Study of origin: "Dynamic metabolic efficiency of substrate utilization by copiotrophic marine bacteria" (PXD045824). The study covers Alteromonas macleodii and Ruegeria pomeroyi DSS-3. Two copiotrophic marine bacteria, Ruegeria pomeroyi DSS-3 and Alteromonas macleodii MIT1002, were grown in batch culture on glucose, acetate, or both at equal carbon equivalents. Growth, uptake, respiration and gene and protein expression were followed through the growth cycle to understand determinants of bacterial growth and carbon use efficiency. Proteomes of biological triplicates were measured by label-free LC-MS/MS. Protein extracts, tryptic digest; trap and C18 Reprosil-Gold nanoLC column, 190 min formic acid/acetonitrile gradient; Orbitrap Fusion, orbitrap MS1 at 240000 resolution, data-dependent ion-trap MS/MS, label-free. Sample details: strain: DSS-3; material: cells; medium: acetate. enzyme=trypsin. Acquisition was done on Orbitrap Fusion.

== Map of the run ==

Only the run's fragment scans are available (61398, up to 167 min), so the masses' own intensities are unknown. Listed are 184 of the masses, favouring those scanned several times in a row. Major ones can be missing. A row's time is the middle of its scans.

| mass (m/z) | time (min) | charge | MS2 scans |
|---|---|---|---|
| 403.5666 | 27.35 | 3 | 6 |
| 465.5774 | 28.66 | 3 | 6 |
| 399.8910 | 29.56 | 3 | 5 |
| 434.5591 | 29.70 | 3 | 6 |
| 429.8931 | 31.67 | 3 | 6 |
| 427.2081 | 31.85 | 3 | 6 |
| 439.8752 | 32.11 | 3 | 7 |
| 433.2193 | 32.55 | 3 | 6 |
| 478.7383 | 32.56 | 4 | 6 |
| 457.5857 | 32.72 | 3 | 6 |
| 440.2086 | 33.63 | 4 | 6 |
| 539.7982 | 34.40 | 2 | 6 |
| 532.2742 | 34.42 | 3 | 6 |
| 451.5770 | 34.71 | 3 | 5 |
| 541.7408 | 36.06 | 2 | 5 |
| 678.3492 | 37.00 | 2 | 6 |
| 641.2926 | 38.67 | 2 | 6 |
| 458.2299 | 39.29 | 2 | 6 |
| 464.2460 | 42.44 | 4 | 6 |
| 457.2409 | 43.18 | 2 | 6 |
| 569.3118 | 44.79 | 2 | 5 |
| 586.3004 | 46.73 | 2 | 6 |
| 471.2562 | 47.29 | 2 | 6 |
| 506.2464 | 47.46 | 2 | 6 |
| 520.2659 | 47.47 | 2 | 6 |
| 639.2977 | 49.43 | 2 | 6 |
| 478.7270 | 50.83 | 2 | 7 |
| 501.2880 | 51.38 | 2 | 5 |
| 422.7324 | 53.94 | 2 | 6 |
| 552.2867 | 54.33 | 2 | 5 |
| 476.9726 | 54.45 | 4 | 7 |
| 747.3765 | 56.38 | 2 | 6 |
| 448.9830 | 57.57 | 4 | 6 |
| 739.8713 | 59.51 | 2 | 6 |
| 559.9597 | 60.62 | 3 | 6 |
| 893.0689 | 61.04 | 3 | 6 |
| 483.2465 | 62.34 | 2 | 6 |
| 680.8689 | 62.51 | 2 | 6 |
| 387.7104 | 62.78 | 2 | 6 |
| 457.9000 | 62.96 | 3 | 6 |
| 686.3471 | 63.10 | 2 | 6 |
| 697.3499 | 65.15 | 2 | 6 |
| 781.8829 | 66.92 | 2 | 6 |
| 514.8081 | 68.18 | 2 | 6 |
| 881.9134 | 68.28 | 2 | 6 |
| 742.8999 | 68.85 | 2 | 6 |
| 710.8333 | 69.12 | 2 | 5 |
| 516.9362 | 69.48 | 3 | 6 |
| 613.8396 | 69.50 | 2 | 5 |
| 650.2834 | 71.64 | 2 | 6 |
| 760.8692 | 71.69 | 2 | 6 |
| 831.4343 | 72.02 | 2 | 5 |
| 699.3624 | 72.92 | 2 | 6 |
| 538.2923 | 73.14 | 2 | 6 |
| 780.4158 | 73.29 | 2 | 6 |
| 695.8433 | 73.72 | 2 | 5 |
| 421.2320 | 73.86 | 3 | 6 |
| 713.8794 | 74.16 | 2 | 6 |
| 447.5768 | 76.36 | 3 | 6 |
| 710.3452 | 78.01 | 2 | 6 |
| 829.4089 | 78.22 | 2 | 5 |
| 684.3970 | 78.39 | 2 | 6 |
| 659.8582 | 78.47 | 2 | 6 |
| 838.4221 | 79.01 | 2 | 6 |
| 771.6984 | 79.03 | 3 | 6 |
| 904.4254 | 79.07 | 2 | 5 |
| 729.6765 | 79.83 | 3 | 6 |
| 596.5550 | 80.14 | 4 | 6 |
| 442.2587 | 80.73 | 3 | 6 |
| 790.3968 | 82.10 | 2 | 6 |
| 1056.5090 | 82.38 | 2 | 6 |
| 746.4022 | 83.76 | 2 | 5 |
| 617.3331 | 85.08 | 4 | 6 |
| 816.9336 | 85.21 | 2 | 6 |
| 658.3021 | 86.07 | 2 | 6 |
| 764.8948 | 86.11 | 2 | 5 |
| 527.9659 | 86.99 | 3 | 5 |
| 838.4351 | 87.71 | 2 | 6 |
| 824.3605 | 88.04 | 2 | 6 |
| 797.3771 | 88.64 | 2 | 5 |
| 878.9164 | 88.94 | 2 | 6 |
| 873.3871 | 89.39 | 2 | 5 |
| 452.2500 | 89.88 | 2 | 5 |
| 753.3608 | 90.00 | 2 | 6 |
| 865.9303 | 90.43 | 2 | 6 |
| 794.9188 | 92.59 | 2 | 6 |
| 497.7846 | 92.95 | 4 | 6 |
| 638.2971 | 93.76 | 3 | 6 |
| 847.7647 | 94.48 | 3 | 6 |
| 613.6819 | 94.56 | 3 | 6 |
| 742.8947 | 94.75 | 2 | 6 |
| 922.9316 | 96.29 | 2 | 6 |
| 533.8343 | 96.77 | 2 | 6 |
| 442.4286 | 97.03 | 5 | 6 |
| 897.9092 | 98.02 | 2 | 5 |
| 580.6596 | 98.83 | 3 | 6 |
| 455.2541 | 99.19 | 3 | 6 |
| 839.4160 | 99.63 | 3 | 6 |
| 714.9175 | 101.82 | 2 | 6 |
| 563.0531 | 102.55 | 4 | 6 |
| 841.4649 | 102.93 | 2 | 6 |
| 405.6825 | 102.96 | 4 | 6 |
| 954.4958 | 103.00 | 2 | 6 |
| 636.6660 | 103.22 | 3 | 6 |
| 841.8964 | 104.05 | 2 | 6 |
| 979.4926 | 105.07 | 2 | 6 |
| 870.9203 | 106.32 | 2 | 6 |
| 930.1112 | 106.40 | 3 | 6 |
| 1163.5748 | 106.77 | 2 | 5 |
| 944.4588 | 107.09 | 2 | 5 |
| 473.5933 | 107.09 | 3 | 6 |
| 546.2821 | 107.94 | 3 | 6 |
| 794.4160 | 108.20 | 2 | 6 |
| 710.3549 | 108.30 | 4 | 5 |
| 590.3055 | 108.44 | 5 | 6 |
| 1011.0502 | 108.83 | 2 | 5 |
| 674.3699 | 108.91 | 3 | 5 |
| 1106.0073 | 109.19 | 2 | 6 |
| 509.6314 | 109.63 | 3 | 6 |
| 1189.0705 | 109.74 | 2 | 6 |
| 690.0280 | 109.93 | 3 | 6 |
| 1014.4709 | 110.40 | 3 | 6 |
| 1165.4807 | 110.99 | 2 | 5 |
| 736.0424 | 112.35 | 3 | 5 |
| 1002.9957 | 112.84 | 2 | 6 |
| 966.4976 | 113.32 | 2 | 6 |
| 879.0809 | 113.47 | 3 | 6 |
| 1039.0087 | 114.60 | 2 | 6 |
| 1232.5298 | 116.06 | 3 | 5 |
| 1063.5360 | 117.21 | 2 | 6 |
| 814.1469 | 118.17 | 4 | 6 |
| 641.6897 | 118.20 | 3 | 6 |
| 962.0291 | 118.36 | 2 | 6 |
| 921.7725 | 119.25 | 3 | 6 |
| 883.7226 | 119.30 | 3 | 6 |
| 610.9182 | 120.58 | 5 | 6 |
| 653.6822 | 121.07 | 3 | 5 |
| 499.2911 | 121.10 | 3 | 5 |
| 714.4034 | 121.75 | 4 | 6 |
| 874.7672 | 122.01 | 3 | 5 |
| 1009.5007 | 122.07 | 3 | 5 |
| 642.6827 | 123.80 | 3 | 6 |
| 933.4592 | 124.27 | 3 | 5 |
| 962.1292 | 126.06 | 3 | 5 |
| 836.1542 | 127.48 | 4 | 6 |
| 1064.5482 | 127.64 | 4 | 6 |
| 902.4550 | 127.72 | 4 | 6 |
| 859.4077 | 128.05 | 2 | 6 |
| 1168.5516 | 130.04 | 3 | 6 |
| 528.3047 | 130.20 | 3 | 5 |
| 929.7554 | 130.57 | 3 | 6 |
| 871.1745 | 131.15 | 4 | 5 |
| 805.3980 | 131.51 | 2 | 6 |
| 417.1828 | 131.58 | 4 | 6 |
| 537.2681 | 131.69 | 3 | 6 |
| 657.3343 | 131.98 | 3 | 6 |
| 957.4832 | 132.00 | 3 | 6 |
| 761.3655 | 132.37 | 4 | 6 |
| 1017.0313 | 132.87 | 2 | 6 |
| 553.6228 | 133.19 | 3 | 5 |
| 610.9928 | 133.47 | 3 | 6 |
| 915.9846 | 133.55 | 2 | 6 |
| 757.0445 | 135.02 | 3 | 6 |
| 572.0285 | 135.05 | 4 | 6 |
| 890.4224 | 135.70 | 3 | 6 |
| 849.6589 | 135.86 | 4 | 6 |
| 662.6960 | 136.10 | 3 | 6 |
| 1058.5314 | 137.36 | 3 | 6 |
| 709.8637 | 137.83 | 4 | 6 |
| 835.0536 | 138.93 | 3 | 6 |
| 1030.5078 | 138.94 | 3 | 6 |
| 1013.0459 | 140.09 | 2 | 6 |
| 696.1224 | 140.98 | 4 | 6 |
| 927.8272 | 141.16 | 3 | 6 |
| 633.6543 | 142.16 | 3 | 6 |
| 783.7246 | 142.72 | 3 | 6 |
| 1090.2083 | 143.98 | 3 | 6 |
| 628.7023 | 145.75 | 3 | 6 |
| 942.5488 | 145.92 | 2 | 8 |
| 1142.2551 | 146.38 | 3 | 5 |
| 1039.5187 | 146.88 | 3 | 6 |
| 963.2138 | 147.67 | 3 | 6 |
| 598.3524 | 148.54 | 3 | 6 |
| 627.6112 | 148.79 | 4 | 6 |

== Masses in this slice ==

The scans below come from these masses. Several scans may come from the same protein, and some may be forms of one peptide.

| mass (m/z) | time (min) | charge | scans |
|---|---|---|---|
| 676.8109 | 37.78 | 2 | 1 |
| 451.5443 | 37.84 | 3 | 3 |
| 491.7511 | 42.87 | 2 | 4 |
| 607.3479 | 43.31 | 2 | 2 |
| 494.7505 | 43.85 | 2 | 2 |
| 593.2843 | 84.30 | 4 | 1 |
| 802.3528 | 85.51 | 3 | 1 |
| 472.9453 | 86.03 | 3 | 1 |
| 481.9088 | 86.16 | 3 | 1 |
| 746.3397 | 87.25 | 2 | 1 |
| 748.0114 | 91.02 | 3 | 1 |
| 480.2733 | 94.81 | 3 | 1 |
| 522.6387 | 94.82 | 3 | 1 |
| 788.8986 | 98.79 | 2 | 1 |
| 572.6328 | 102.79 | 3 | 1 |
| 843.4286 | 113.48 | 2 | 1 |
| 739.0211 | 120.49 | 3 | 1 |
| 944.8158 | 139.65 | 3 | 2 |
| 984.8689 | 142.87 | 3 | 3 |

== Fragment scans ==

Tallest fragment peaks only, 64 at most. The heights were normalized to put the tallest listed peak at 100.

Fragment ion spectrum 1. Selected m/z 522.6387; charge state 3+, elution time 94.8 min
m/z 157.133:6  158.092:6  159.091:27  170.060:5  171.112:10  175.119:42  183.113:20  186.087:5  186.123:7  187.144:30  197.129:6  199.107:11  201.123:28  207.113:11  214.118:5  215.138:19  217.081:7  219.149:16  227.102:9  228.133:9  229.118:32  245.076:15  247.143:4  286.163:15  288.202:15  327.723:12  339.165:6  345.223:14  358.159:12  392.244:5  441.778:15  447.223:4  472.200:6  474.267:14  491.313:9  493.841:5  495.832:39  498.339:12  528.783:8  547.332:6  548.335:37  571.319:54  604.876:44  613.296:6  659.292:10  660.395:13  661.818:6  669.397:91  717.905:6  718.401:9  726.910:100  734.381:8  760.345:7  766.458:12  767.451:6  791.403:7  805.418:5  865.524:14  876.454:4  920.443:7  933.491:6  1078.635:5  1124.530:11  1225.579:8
Assignments: 175.119 = y1, 288.202 = y2, 498.339 = y4, 327.723 = y5 2+, 392.244 = y6 2+, 441.778 = y7 2+, 491.313 = y8 2+, 548.335 = y9 2+, 604.876 = y10 2+, 669.397 = y11 2+, 726.910 = y12 2+, 229.118 = b2, 358.159 = b3, 158.092 = y1-NH3, 766.458 = y6-NH3, 865.524 = y7-NH3, 1078.635 = y9-NH3, 660.395 = y11-H2O 2+, 717.905 = y12-H2O 2+, 718.401 = y12-NH3 2+, 201.123 = a2, 186.123 = internal-NV-CO, 214.118 = internal-NV, 217.081 = internal-DE-CO, 228.133 = internal-LN, 245.076 = internal-DE, 472.200 = internal-DELN
Top candidate: LDELNVVERPLLR (high)
Source protein: type I site-specific deoxyribonuclease (hsdR, Q5LPW4)
Another precursor seems to contribute: TLVGQMGAAYPELGR (3+), giving 215.138 = b2, 345.223 = y3, 474.267 = y4, 571.319 = y5, 734.381 = y6, 805.418 = y7, 876.454 = y8

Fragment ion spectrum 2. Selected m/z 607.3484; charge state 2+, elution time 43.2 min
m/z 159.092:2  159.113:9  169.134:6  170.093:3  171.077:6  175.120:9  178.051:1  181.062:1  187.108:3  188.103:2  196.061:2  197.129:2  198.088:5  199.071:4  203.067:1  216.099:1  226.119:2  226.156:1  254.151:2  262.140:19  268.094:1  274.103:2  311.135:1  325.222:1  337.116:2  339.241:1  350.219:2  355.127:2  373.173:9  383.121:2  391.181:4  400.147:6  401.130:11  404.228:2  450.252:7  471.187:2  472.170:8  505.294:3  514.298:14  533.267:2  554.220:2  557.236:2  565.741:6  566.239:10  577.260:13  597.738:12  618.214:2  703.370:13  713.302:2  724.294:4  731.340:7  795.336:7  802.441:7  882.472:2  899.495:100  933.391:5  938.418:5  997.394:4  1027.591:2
Assignments: 175.120 = y1, 404.228 = y3, 533.267 = y4, 703.370 = y6, 802.441 = y7, 899.495 = y8, 450.252 = y8 2+, 1027.591 = y9, 514.298 = y9 2+, 187.108 = b2, 882.472 = y8-NH3, 505.294 = y9-H2O 2+, 159.113 = a2, 169.134 = internal-PV-CO, 197.129 = internal-PV, 226.156 = internal-KP, 254.151 = internal-PVG, 325.222 = internal-VKP
Top candidate: SVKPVGIEQTR (high)
Source protein: type I site-specific deoxyribonuclease (hsdR, Q5LPW4)

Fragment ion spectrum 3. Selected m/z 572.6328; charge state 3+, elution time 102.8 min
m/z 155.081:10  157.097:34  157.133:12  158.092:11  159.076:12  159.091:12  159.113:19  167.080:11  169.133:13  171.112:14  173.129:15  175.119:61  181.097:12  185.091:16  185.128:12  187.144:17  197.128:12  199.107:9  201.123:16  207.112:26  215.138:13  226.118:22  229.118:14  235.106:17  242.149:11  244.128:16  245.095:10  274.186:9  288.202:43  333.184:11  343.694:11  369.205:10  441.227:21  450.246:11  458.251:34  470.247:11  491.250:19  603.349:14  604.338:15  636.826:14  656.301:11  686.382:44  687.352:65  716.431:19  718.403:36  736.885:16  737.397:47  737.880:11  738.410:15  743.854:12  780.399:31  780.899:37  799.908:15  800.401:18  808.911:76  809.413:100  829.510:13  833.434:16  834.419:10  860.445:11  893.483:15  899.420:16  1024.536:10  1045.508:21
Assignments: 175.119 = y1, 458.251 = y3, 718.403 = y5, 833.434 = y6, 1045.508 = y8, 636.826 = y10 2+, 687.352 = y11 2+, 736.885 = y12 2+, 780.399 = y13 2+, 808.911 = y14 2+, 157.097 = b2, 244.128 = b3, 158.092 = y1-NH3, 441.227 = y3-NH3, 799.908 = y14-H2O 2+, 800.401 = y14-NH3 2+, 226.118 = b3-H2O, 159.091 = imm(W), 780.899 = y13 2+ M+1, 809.413 = y14 2+ M+1
Top candidate: VGSVTARPDDFLPWR (high)
Source protein: type I site-specific deoxyribonuclease (hsdR, Q5LPW4)

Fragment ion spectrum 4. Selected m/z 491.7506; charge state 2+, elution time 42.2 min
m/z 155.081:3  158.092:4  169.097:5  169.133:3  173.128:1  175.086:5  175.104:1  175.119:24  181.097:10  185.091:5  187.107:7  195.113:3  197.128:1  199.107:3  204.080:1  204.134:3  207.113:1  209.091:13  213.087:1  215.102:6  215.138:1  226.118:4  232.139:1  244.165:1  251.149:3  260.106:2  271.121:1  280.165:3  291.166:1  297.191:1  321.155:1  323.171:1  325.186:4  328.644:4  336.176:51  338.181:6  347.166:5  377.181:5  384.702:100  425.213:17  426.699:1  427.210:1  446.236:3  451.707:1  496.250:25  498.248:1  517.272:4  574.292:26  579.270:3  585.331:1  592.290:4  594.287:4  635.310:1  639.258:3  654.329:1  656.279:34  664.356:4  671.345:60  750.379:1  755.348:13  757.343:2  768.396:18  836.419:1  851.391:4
Assignments: 175.119 = y1, 347.166 = y3, 446.236 = y4, 517.272 = y5, 574.292 = y6, 671.345 = y7, 336.176 = y7 2+, 768.396 = y8, 384.702 = y8 2+, 215.102 = b2, 158.092 = y1-NH3, 187.107 = a2, 155.081 = internal-PG, 185.091 = internal-DP-CO, 195.113 = internal-PP, 213.087 = internal-DP, 226.118 = internal-PGA, 323.171 = internal-PPGA, 325.186 = internal-PGAV
Top candidate: VDPPGAVGDR (high)
Source protein: type I site-specific deoxyribonuclease (hsdR, Q5LPW4)
Another precursor seems to contribute: EPVC(+57.02)ASYR (2+), giving 338.181 = y2, 425.213 = y3, 496.250 = y4, 656.279 = y5, 755.348 = y6

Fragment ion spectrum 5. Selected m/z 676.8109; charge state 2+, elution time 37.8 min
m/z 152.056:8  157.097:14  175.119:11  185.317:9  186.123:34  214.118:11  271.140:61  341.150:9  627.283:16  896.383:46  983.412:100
Assignments: 175.119 = y1, 627.283 = y5, 896.383 = y8, 983.412 = y9, 157.097 = b2, 271.140 = b3, 186.123 = internal-VN-CO, 214.118 = internal-VN
Top candidate: GVNVSGPDGEHER (high)
Source protein: type I site-specific deoxyribonuclease (hsdR, Q5LPW4)

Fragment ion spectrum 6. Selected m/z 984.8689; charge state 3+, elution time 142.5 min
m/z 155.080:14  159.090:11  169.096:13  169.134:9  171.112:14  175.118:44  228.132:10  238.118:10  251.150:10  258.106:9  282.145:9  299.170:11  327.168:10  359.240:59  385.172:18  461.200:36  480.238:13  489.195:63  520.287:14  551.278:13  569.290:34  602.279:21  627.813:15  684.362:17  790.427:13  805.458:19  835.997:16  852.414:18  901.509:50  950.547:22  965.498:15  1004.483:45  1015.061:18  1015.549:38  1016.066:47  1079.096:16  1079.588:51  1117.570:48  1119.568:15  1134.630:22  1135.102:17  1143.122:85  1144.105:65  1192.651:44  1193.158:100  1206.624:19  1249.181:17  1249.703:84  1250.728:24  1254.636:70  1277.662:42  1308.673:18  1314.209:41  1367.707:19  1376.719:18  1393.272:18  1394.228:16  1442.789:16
Assignments: 175.118 = y1, 359.240 = y3, 950.547 = y17 2+, 1015.061 = y18 2+, 1079.096 = y19 2+, 1143.122 = y20 2+, 1192.651 = y21 2+, 1249.181 = y22 2+, 169.096 = b2, 327.168 = b4, 569.290 = b6, 551.278 = b6-H2O, 299.170 = a4, 385.172 = internal-PGTE, 1193.158 = y21 2+ M+1
Top candidate: APGTELVQQEVMAAGLLRPQYLLDALR (fairly high)
Source protein: type I site-specific deoxyribonuclease (hsdR, Q5LPW4)

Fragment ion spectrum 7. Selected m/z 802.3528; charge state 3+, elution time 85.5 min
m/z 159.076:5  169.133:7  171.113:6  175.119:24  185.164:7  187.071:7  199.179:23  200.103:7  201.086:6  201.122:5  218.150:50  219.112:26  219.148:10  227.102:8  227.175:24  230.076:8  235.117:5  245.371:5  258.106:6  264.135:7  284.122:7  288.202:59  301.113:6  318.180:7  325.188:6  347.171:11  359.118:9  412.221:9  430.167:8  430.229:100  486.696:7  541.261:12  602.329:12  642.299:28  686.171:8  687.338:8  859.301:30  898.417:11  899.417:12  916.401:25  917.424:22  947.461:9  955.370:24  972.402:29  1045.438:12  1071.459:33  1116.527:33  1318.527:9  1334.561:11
Assignments: 218.150 = y2, 430.229 = y4, 687.338 = y6, 916.401 = y8, 1045.438 = y9, 1334.561 = y12, 301.113 = b3, 859.301 = b8, 972.402 = b9, 1071.459 = b10, 201.122 = y2-NH3, 412.221 = y4-H2O, 541.261 = y5-NH3, 955.370 = b9-NH3, 159.076 = internal-GE-CO, 187.071 = internal-GE, 201.086 = internal-AE, 219.112 = internal-FA, 230.076 = internal-ND, 258.106 = internal-EQ, 284.122 = internal-PDA, 318.180 = internal-VFA, 359.118 = internal-END
Top candidate: NGEGDEQEIVFAAENDEQPDAK (fairly high)
Source protein: type I site-specific deoxyribonuclease (hsdR, Q5LPW4)

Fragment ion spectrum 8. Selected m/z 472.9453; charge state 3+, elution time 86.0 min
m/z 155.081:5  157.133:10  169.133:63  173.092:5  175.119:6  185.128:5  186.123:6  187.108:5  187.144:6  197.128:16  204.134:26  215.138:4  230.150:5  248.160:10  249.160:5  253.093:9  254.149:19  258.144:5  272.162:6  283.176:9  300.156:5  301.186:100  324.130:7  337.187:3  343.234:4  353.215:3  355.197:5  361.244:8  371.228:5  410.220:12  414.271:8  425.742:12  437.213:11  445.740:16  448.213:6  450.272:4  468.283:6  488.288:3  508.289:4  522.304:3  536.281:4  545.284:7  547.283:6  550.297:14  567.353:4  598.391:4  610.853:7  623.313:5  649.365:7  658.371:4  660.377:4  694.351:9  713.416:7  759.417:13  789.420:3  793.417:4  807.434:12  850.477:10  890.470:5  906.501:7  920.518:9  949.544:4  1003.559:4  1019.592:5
Assignments: 204.134 = y2, 301.186 = y3, 414.271 = y4, 598.391 = y6, 713.416 = y7, 850.477 = y8, 425.742 = y8 2+, 949.544 = y9, 610.853 = y12 2+, 197.128 = b2, 254.149 = b3, 355.197 = b4, 468.283 = b5, 567.353 = b6, 410.220 = b8 2+, 890.470 = b9, 445.740 = b9 2+, 1003.559 = b10, 186.123 = y2-H2O, 187.108 = y2-NH3, 283.176 = y3-H2O, 337.187 = b4-H2O, 450.272 = b5-H2O, 169.133 = a2, 155.081 = internal-PG, 157.133 = internal-AL-CO, 185.128 = internal-AL, 187.144 = internal-TL-CO, 215.138 = internal-TL, 253.093 = internal-HD, 258.144 = internal-VGT, 272.162 = internal-GTL, 300.156 = internal-DAL, 324.130 = internal-HDA, 371.228 = internal-VGTL, 437.213 = internal-HDAL
Top candidate: PVGTLVHDALLPGK (fairly high)

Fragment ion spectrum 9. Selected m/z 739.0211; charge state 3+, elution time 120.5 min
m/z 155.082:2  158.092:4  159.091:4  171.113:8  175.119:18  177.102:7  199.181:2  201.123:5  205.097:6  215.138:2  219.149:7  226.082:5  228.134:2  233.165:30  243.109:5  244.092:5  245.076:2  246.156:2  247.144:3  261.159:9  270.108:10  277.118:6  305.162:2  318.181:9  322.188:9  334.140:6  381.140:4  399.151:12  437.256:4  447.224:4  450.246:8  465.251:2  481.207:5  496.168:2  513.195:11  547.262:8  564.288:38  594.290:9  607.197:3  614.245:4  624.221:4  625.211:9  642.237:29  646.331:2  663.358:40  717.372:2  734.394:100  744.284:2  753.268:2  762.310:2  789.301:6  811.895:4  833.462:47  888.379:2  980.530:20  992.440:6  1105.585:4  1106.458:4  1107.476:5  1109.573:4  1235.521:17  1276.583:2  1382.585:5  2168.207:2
Assignments: 175.119 = y1, 322.188 = y2, 450.246 = y3, 564.288 = y4, 663.358 = y5, 734.394 = y6, 833.462 = y7, 980.530 = y8, 1109.573 = y9, 261.159 = b2, 318.181 = b3, 465.251 = b4, 594.290 = b5, 992.440 = b9, 1235.521 = b11, 1382.585 = b12, 158.092 = y1-NH3, 305.162 = y2-NH3, 547.262 = y4-NH3, 646.331 = y5-NH3, 717.372 = y6-NH3, 233.165 = a2, 437.256 = a4, 155.082 = internal-PG, 171.113 = internal-IG, 177.102 = internal-GF-CO, 205.097 = internal-GF, 219.149 = internal-FV-CO, 226.082 = internal-EN-H2O, 243.109 = internal-NQ, 244.092 = internal-EN, 245.076 = internal-DE, 247.144 = internal-FV, 270.108 = internal-PGD, 277.118 = internal-FE, 334.140 = internal-GFE, 399.151 = internal-EPGD, 447.224 = internal-IGFE, 513.195 = internal-PGDEN, 642.237 = internal-PGDENE
Top candidate: FIGFEPGDENEFVAVNQFR (high)
Source protein: type I site-specific deoxyribonuclease (hsdR, Q5LPW4)

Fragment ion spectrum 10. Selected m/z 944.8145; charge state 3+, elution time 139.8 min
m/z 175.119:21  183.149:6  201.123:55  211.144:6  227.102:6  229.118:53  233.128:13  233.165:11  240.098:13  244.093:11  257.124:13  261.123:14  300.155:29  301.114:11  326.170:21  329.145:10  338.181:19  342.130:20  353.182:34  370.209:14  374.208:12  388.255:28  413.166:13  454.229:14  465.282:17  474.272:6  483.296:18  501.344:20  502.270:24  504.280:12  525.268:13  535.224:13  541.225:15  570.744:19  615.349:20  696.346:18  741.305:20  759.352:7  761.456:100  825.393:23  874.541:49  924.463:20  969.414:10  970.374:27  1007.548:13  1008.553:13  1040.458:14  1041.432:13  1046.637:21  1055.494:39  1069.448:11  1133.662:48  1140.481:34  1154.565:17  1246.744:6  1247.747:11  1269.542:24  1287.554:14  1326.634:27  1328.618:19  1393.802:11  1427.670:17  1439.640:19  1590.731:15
Assignments: 388.255 = y4, 501.344 = y5, 761.456 = y7, 874.541 = y8, 1046.637 = y10, 1133.662 = y11, 1246.744 = y12, 1393.802 = y13, 229.118 = b2, 300.155 = b3, 969.414 = b9, 1040.458 = b10, 1269.542 = b13, 1439.640 = b15, 201.123 = a2, 301.114 = internal-AGGD, 329.145 = internal-AQE, 342.130 = internal-PED, 374.208 = internal-LPY, 413.166 = internal-APED, 502.270 = internal-PYLGA, 541.225 = internal-PEDAQ, 615.349 = internal-PYLGAI
Top candidate: DIAPEDAQEAGGDVAFLSTALPYLGAIK (fairly high)
Source protein: type I site-specific deoxyribonuclease (hsdR, Q5LPW4)
Another precursor seems to contribute: QQLLPLDQAYAYTGDVMVENMLYR (3+), giving 175.119 = y1, 257.124 = b2, 338.181 = y2, 370.209 = b3, 483.296 = b4, 696.346 = y5, 825.393 = y6, 924.463 = y7, 1007.548 = b9, 1154.565 = y9, 1427.670 = y12, 1590.731 = y13

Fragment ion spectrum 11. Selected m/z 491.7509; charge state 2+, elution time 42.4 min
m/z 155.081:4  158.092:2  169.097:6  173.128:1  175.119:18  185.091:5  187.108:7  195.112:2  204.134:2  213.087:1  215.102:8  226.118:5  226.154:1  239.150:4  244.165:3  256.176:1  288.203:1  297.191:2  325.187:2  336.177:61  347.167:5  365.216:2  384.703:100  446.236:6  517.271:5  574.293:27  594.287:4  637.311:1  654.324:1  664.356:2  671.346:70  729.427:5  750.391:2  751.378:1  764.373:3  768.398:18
The same precursor as scan 4 and at about the same time. The peaks in common include that scan's y3, y4, y5, y6, y7, y7 2+, y8 and y8 2+.
Assignments: 175.119 = y1, 347.167 = y3, 446.236 = y4, 517.271 = y5, 574.293 = y6, 671.346 = y7, 336.177 = y7 2+, 768.398 = y8, 384.703 = y8 2+, 215.102 = b2, 158.092 = y1-NH3, 654.324 = y7-NH3, 750.391 = y8-H2O, 751.378 = y8-NH3, 187.108 = a2, 155.081 = internal-PG, 185.091 = internal-DP-CO, 195.112 = internal-PP, 213.087 = internal-DP, 226.118 = internal-PGA, 325.187 = internal-PGAV
Top candidate: VDPPGAVGDR (high)
Source protein: type I site-specific deoxyribonuclease (hsdR, Q5LPW4)

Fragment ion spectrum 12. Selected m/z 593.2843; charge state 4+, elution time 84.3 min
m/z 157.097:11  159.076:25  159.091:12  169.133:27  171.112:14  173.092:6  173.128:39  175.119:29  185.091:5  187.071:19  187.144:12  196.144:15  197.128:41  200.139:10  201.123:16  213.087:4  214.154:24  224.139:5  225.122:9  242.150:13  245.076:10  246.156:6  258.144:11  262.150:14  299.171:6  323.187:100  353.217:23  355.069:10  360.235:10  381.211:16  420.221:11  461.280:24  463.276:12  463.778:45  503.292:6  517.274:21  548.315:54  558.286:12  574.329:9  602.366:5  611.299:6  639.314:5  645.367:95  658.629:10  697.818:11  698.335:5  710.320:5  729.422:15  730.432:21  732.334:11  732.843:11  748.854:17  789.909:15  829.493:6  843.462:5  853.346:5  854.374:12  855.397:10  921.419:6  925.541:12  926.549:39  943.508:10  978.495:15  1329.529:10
Assignments: 360.235 = y3, 461.280 = y4, 548.315 = y5, 645.367 = y6, 323.187 = y6 2+, 921.419 = y17 2+, 710.320 = y20 3+, 242.150 = b2, 299.171 = b3, 224.139 = b2-H2O, 225.122 = b2-NH3, 381.211 = b4-NH3, 639.314 = b12-H2O 2+, 732.334 = b14-H2O 2+, 854.374 = b16-H2O 2+, 214.154 = a2, 159.091 = imm(W)
Top candidate: QLGVMGWTHVEGADEDPSTGRK (fairly high)
Source protein: type I site-specific deoxyribonuclease (hsdR, Q5LPW4)

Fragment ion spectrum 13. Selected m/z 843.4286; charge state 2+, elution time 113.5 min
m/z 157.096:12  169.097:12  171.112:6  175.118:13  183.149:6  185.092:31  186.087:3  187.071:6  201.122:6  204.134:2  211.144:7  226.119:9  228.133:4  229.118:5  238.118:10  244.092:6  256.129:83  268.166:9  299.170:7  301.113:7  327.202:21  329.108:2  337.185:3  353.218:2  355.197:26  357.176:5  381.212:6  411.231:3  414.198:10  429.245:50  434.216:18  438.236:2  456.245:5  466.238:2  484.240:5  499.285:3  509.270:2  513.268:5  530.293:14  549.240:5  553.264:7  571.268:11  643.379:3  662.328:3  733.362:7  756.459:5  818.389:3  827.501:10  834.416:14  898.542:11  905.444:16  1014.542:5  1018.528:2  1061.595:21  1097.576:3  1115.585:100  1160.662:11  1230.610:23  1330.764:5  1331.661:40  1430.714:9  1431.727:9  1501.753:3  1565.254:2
Assignments: 175.118 = y1, 434.216 = y3, 549.240 = y4, 662.328 = y5, 733.362 = y6, 834.416 = y7, 905.444 = y8, 1018.528 = y9, 1115.585 = y10, 1230.610 = y11, 1331.661 = y12, 1430.714 = y13, 1501.753 = y14, 185.092 = b2, 256.129 = b3, 355.197 = b4, 456.245 = b5, 571.268 = b6, 1097.576 = y10-H2O, 238.118 = b3-H2O, 337.185 = b4-H2O, 438.236 = b5-H2O, 553.264 = b6-H2O, 157.096 = a2, 228.133 = a3, 327.202 = a4, 169.097 = internal-PA, 171.112 = internal-AV, 183.149 = internal-PI-CO, 201.122 = internal-VT, 211.144 = internal-PI, 244.092 = internal-DQ, 268.166 = internal-PAV, 484.240 = internal-PAVTD, 1431.727 = y13 M+1
Top candidate: SPAVTDPIATAIDQMR (high)
Source protein: type I site-specific deoxyribonuclease (hsdR, Q5LPW4)
Another precursor seems to contribute: LDQGLVYAALLTPQGK (2+), giving 204.134 = y2, 229.118 = b2, 357.176 = b3, 414.198 = b4, 429.245 = y4, 530.293 = y5, 643.379 = y6, 756.459 = y7, 827.501 = y8, 1061.595 = y10, 1160.662 = y11, 1330.764 = y13

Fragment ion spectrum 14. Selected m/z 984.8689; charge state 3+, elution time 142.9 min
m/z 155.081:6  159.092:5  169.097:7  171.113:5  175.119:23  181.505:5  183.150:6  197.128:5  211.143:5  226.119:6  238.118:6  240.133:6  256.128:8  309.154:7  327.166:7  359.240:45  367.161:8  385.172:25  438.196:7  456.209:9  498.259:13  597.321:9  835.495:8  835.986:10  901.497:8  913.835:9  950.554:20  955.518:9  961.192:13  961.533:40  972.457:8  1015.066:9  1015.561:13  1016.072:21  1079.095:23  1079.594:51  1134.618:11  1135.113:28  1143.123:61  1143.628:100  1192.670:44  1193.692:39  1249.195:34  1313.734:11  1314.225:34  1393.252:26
The same precursor as scan 6 and at about the same time. Recurring here: that scan's y1, y3, y17 2+, y18 2+, y19 2+, y20 2+, y21 2+ and y22 2+.
Assignments: 175.119 = y1, 359.240 = y3, 835.495 = y15 2+, 950.554 = y17 2+, 1015.066 = y18 2+, 1079.095 = y19 2+, 1143.123 = y20 2+, 1192.670 = y21 2+, 1249.195 = y22 2+, 1313.734 = y23 2+, 961.192 = y26 3+, 169.097 = b2, 226.119 = b3, 327.166 = b4, 456.209 = b5, 1134.618 = y20-NH3 2+, 309.154 = b4-H2O, 438.196 = b5-H2O, 238.118 = internal-PGT-H2O, 256.128 = internal-PGT, 385.172 = internal-PGTE, 498.259 = internal-PGTEL, 597.321 = internal-PGTELV, 961.533 = y26 3+ M+1, 1015.561 = y18 2+ M+1, 1016.072 = y18 2+ M+2, 1079.594 = y19 2+ M+1, 1135.113 = y20-NH3 2+ M+1, 1143.628 = y20 2+ M+1
Top candidate: APGTELVQQEVMAAGLLRPQYLLDALR (fairly high)
Source protein: type I site-specific deoxyribonuclease (hsdR, Q5LPW4)

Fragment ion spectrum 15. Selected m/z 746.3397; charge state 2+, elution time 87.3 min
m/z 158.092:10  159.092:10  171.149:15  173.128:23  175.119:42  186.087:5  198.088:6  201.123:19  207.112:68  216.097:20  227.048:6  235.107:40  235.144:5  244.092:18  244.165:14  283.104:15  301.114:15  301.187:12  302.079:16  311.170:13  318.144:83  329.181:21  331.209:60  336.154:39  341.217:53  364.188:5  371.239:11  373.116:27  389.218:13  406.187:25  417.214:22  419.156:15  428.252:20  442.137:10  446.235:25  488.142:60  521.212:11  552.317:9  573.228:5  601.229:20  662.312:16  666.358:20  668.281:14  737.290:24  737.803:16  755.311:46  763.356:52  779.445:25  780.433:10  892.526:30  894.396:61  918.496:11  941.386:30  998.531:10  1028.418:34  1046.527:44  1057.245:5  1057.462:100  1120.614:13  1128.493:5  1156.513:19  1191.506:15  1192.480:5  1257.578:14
Assignments: 175.119 = y1, 331.209 = y3, 446.235 = y4, 662.312 = y6, 763.356 = y7, 894.396 = y8, 1057.462 = y9, 1257.578 = y11, 235.107 = b2, 336.154 = b3, 158.092 = y1-NH3, 318.144 = b3-H2O, 417.214 = b4-H2O, 207.112 = a2, 173.128 = internal-TV-CO, 201.123 = internal-TV, 364.188 = internal-TVY
Top candidate: SFTVYMTTDDGVR (high)
Source protein: type I site-specific deoxyribonuclease (hsdR, Q5LPW4)

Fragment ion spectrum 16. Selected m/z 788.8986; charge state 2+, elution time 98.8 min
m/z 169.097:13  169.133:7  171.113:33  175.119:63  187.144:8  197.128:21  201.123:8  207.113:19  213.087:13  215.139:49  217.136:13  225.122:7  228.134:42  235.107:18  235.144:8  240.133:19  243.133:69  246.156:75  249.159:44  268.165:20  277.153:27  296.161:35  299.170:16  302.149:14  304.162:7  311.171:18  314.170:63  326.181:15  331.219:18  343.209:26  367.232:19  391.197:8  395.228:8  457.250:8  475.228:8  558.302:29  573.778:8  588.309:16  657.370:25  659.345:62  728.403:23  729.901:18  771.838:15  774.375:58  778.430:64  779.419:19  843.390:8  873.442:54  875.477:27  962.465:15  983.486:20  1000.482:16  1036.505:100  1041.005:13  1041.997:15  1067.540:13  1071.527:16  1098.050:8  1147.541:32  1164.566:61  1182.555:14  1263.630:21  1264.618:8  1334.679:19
Assignments: 175.119 = y1, 246.156 = y2, 475.228 = y4, 588.309 = y5, 659.345 = y6, 774.375 = y7, 873.442 = y8, 1036.505 = y9, 1164.566 = y10, 1263.630 = y11, 1334.679 = y12, 243.133 = b2, 314.170 = b3, 1147.541 = y10-NH3, 573.778 = y10-H2O 2+, 225.122 = b2-H2O, 296.161 = b3-H2O, 395.228 = b4-H2O, 215.139 = a2, 171.113 = internal-AV, 228.134 = internal-VQ, 299.170 = internal-AVQ, 391.197 = internal-VQY
Top candidate: ELAVQYVDALNDAR (high)
Source protein: type I site-specific deoxyribonuclease (hsdR, Q5LPW4)

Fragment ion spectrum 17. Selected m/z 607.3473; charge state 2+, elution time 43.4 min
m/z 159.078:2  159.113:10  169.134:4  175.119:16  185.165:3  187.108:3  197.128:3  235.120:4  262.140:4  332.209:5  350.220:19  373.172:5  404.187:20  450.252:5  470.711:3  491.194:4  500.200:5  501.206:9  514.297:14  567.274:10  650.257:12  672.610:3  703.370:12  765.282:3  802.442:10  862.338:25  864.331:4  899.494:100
Same precursor as scan 2 and at about the same time. Shared peaks include scan 2's b2, y1, y6, y7, y8, y8 2+ and y9 2+.
Assignments: 175.119 = y1, 703.370 = y6, 802.442 = y7, 899.494 = y8, 450.252 = y8 2+, 514.297 = y9 2+, 187.108 = b2, 332.209 = b7-H2O 2+, 159.113 = a2, 169.134 = internal-PV-CO, 197.128 = internal-PV
Top candidate: SVKPVGIEQTR (high)
Source protein: type I site-specific deoxyribonuclease (hsdR, Q5LPW4)

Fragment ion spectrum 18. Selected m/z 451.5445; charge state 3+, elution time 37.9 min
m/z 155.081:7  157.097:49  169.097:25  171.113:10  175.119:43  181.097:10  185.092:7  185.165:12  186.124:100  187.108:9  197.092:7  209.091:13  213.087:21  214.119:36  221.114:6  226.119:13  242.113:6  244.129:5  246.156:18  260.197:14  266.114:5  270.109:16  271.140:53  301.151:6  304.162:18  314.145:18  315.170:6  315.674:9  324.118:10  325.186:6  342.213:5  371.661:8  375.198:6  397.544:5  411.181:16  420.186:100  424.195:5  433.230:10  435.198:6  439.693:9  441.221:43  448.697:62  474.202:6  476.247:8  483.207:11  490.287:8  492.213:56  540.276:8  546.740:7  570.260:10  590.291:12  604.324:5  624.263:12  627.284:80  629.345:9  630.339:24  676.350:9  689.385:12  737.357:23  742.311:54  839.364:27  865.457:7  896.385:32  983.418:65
The same neutral mass as scan 5, in a different charge state and at about the same time. The peaks in common include that scan's b2, b3, y1, y5, y8 and y9.
Assignments: 175.119 = y1, 304.162 = y2, 441.221 = y3, 221.114 = y3 2+, 570.260 = y4, 627.284 = y5, 314.145 = y5 2+, 742.311 = y6, 371.661 = y6 2+, 839.364 = y7, 420.186 = y7 2+, 896.385 = y8, 448.697 = y8 2+, 983.418 = y9, 492.213 = y9 2+, 157.097 = b2, 271.140 = b3, 424.195 = y3-NH3, 411.181 = y7-H2O 2+, 439.693 = y8-H2O 2+, 483.207 = y9-H2O 2+, 155.081 = internal-GP, 169.097 = internal-VS-H2O, 185.092 = internal-PD-CO, 186.124 = internal-VN-CO, 187.108 = internal-VS, 213.087 = internal-PD, 214.119 = internal-VN, 226.119 = internal-VSG-H2O, 242.113 = internal-SGP, 244.129 = internal-VSG, 270.109 = internal-GPD, 301.151 = internal-NVS
Top candidate: GVNVSGPDGEHER (high)
Source protein: type I site-specific deoxyribonuclease (hsdR, Q5LPW4)

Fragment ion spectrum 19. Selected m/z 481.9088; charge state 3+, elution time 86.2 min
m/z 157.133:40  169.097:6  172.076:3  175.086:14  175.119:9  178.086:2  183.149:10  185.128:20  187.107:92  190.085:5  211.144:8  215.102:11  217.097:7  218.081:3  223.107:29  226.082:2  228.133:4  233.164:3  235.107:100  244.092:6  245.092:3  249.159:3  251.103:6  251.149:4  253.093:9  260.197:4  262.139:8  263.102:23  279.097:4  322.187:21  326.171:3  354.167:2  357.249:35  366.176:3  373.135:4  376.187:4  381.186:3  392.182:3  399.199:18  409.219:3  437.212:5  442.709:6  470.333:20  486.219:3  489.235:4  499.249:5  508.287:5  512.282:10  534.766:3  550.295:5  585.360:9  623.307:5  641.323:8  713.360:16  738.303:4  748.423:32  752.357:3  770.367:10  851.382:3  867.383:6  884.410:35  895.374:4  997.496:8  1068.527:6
Assignments: 262.139 = y2, 399.199 = y3, 512.282 = y4, 641.323 = y5, 770.367 = y6, 884.410 = y7, 442.709 = y7 2+, 997.496 = y8, 499.249 = y8 2+, 1068.527 = y9, 534.766 = y9 2+, 263.102 = b2, 376.187 = b3, 381.186 = y3-H2O, 752.357 = y6-H2O, 867.383 = y7-NH3, 245.092 = b2-H2O, 235.107 = a2, 366.176 = internal-LHD, 373.135 = internal-NEE, 486.219 = internal-INEE
Top candidate: DFIAINEELHDK (high)
Source protein: type I site-specific deoxyribonuclease (hsdR, Q5LPW4)
Another precursor seems to contribute: DVYDLPIK (2+), giving 215.102 = b2, 260.197 = y2, 357.249 = y3, 470.333 = y4, 585.360 = y5, 748.423 = y6

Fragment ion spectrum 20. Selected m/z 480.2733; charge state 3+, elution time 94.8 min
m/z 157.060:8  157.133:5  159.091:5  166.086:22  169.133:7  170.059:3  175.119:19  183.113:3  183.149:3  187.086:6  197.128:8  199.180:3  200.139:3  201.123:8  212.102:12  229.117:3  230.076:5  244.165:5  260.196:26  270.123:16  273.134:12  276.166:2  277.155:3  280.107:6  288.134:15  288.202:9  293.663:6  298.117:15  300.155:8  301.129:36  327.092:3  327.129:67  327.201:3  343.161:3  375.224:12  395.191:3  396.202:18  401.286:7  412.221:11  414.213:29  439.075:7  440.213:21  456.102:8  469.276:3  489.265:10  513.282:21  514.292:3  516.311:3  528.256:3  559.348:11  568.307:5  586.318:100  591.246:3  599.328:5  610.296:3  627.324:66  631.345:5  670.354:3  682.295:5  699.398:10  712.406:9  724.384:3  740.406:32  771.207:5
Assignments: 260.196 = y2, 375.224 = y3, 489.265 = y4, 586.318 = y5, 293.663 = y5 2+, 699.398 = y6, 301.129 = b2, 414.213 = b3, 513.282 = b4, 627.324 = b5, 740.406 = b6, 568.307 = y5-H2O, 396.202 = b3-H2O, 610.296 = b5-NH3, 273.134 = a2, 599.328 = a5, 201.123 = internal-DL-CO, 212.102 = internal-PN, 229.117 = internal-DL, 230.076 = internal-ND, 277.155 = internal-YI, 327.129 = internal-PND, 327.201 = internal-IVN, 343.161 = internal-NDL, 440.213 = internal-LPND
Top candidate: HYIVNILPNDLK (high)
Source protein: type I site-specific deoxyribonuclease (hsdR, Q5LPW4)

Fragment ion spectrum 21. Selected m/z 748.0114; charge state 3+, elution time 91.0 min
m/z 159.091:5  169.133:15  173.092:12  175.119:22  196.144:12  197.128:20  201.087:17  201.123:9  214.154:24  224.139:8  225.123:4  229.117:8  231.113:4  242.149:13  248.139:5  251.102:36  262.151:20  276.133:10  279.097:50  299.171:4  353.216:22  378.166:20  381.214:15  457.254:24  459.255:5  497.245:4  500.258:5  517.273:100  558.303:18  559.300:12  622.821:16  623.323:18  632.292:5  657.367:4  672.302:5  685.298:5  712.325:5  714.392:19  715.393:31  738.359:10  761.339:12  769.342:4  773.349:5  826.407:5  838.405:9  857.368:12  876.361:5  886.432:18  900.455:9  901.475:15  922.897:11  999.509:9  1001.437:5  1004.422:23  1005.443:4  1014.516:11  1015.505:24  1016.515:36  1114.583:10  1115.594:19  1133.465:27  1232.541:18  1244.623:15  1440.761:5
Against scan 12, this peptide measures about 128.10 Da lighter. Recurring here: scan 12's b2 and b3. Shifted by that mass, divided by the ion's charge: scan 12's y6 to 517.273 (y5 here), y17 2+ to 857.368 (y16 2+ here).
Assignments: 175.119 = y1, 517.273 = y5, 632.292 = y6, 761.339 = y7, 876.361 = y8, 1004.422 = y10, 1133.465 = y11, 1232.541 = y12, 685.298 = y13 2+, 857.368 = y16 2+, 922.897 = y17 2+, 242.149 = b2, 299.171 = b3, 224.139 = b2-H2O, 225.123 = b2-NH3, 381.214 = b4-NH3, 214.154 = a2, 159.091 = imm(W)
Top candidate: QLGVMGWTHVEGADEDPSTGR (high)
Source protein: type I site-specific deoxyribonuclease (hsdR, Q5LPW4)

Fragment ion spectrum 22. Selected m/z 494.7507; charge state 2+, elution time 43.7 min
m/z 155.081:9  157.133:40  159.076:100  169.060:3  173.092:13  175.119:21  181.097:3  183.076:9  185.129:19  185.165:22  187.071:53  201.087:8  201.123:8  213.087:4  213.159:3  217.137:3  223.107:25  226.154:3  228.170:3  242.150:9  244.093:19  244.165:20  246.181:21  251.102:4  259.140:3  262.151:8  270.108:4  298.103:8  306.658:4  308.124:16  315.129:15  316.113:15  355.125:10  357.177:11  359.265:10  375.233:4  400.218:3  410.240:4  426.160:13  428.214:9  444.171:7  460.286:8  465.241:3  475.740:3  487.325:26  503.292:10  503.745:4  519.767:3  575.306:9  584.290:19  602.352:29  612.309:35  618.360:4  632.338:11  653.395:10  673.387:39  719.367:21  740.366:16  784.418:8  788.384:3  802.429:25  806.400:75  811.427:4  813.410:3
Assignments: 246.181 = y2, 359.265 = y3, 487.325 = y5, 244.165 = y5 2+, 602.352 = y6, 673.387 = y7, 802.429 = y8, 187.071 = b2, 316.113 = b3, 228.170 = y2-H2O, 784.418 = y8-H2O, 169.060 = b2-H2O, 298.103 = b3-H2O, 159.076 = a2, 242.150 = internal-GAI, 244.093 = internal-ADG, 315.129 = internal-ADGA, 357.177 = internal-DGAI
Top candidate: DAEADGAIVK (high)
Source protein: type I site-specific deoxyribonuclease (hsdR, Q5LPW4)

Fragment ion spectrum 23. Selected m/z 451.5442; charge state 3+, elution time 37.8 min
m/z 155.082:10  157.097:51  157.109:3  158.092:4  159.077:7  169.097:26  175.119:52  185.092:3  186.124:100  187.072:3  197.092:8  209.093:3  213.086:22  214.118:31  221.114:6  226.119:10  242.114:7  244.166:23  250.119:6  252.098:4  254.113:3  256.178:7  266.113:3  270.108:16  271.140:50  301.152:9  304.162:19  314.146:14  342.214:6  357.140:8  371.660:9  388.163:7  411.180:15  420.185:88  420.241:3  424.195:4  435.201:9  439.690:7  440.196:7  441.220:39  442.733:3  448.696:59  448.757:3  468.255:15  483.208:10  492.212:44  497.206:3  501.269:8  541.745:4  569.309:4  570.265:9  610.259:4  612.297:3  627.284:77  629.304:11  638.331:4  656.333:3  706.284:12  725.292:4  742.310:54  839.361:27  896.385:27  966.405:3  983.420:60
Same precursor as scan 18 and at about the same time. Recurring here: scan 18's y6, y6 2+, y7, y7 2+, y8, y8 2+, y9 and y9 2+.
Assignments: 175.119 = y1, 304.162 = y2, 441.220 = y3, 221.114 = y3 2+, 570.265 = y4, 627.284 = y5, 314.146 = y5 2+, 742.310 = y6, 371.660 = y6 2+, 839.361 = y7, 420.185 = y7 2+, 896.385 = y8, 448.696 = y8 2+, 983.420 = y9, 492.212 = y9 2+, 541.745 = y10 2+, 157.097 = b2, 271.140 = b3, 157.109 = y1-H2O, 158.092 = y1-NH3, 424.195 = y3-NH3, 610.259 = y5-NH3, 411.180 = y7-H2O 2+, 439.690 = y8-H2O 2+, 483.208 = y9-H2O 2+, 254.113 = b3-NH3, 155.082 = internal-GP, 159.077 = internal-GE-CO, 185.092 = internal-PD-CO, 186.124 = internal-VN-CO, 187.072 = internal-GE, 213.086 = internal-PD, 214.118 = internal-VN, 242.114 = internal-SGP, 270.108 = internal-GPD, 301.152 = internal-NVS, 357.140 = internal-SGPD, 440.196 = y8-H2O 2+ M+1
Top candidate: GVNVSGPDGEHER (high)
Source protein: type I site-specific deoxyribonuclease (hsdR, Q5LPW4)

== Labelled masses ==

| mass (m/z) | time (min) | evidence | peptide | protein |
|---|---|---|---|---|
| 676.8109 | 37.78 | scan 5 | GVNVSGPDGEHER | hsdR |
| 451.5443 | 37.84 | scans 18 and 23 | GVNVSGPDGEHER | hsdR |
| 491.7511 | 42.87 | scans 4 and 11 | VDPPGAVGDR | hsdR |
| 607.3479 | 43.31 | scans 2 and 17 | SVKPVGIEQTR | hsdR |
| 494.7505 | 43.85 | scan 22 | DAEADGAIVK | hsdR |
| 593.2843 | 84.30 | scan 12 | QLGVMGWTHVEGADEDPSTGRK | hsdR |
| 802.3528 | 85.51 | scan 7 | NGEGDEQEIVFAAENDEQPDAK | hsdR |
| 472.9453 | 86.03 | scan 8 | PVGTLVHDALLPGK | - |
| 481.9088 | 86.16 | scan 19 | DFIAINEELHDK | hsdR |
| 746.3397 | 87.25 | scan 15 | SFTVYMTTDDGVR | hsdR |
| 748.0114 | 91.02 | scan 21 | QLGVMGWTHVEGADEDPSTGR | hsdR |
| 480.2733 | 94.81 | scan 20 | HYIVNILPNDLK | hsdR |
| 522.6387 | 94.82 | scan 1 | LDELNVVERPLLR | hsdR |
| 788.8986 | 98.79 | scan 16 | ELAVQYVDALNDAR | hsdR |
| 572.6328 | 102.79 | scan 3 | VGSVTARPDDFLPWR | hsdR |
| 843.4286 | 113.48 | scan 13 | SPAVTDPIATAIDQMR | hsdR |
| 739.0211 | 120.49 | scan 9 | FIGFEPGDENEFVAVNQFR | hsdR |
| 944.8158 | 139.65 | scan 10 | DIAPEDAQEAGGDVAFLSTALPYLGAIK | hsdR |
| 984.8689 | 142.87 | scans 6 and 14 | APGTELVQQEVMAAGLLRPQYLLDALR | hsdR |

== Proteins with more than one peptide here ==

- Scans 1, 2, 3, 4, 5, 6, 7, 9, 10, 11, 12, 13, 14, 15, 16, 17, 18, 19, 20, 21, 22 and 23: 17 peptides of type I site-specific deoxyribonuclease (hsdR, Q5LPW4). These scans cover residues 7-41, 96-107, 111-123, 127-155, 178-193, 227-252, 265-304, 429-450, 545-554, 618-629, 638-651 and 667-694 of its 1127 residues.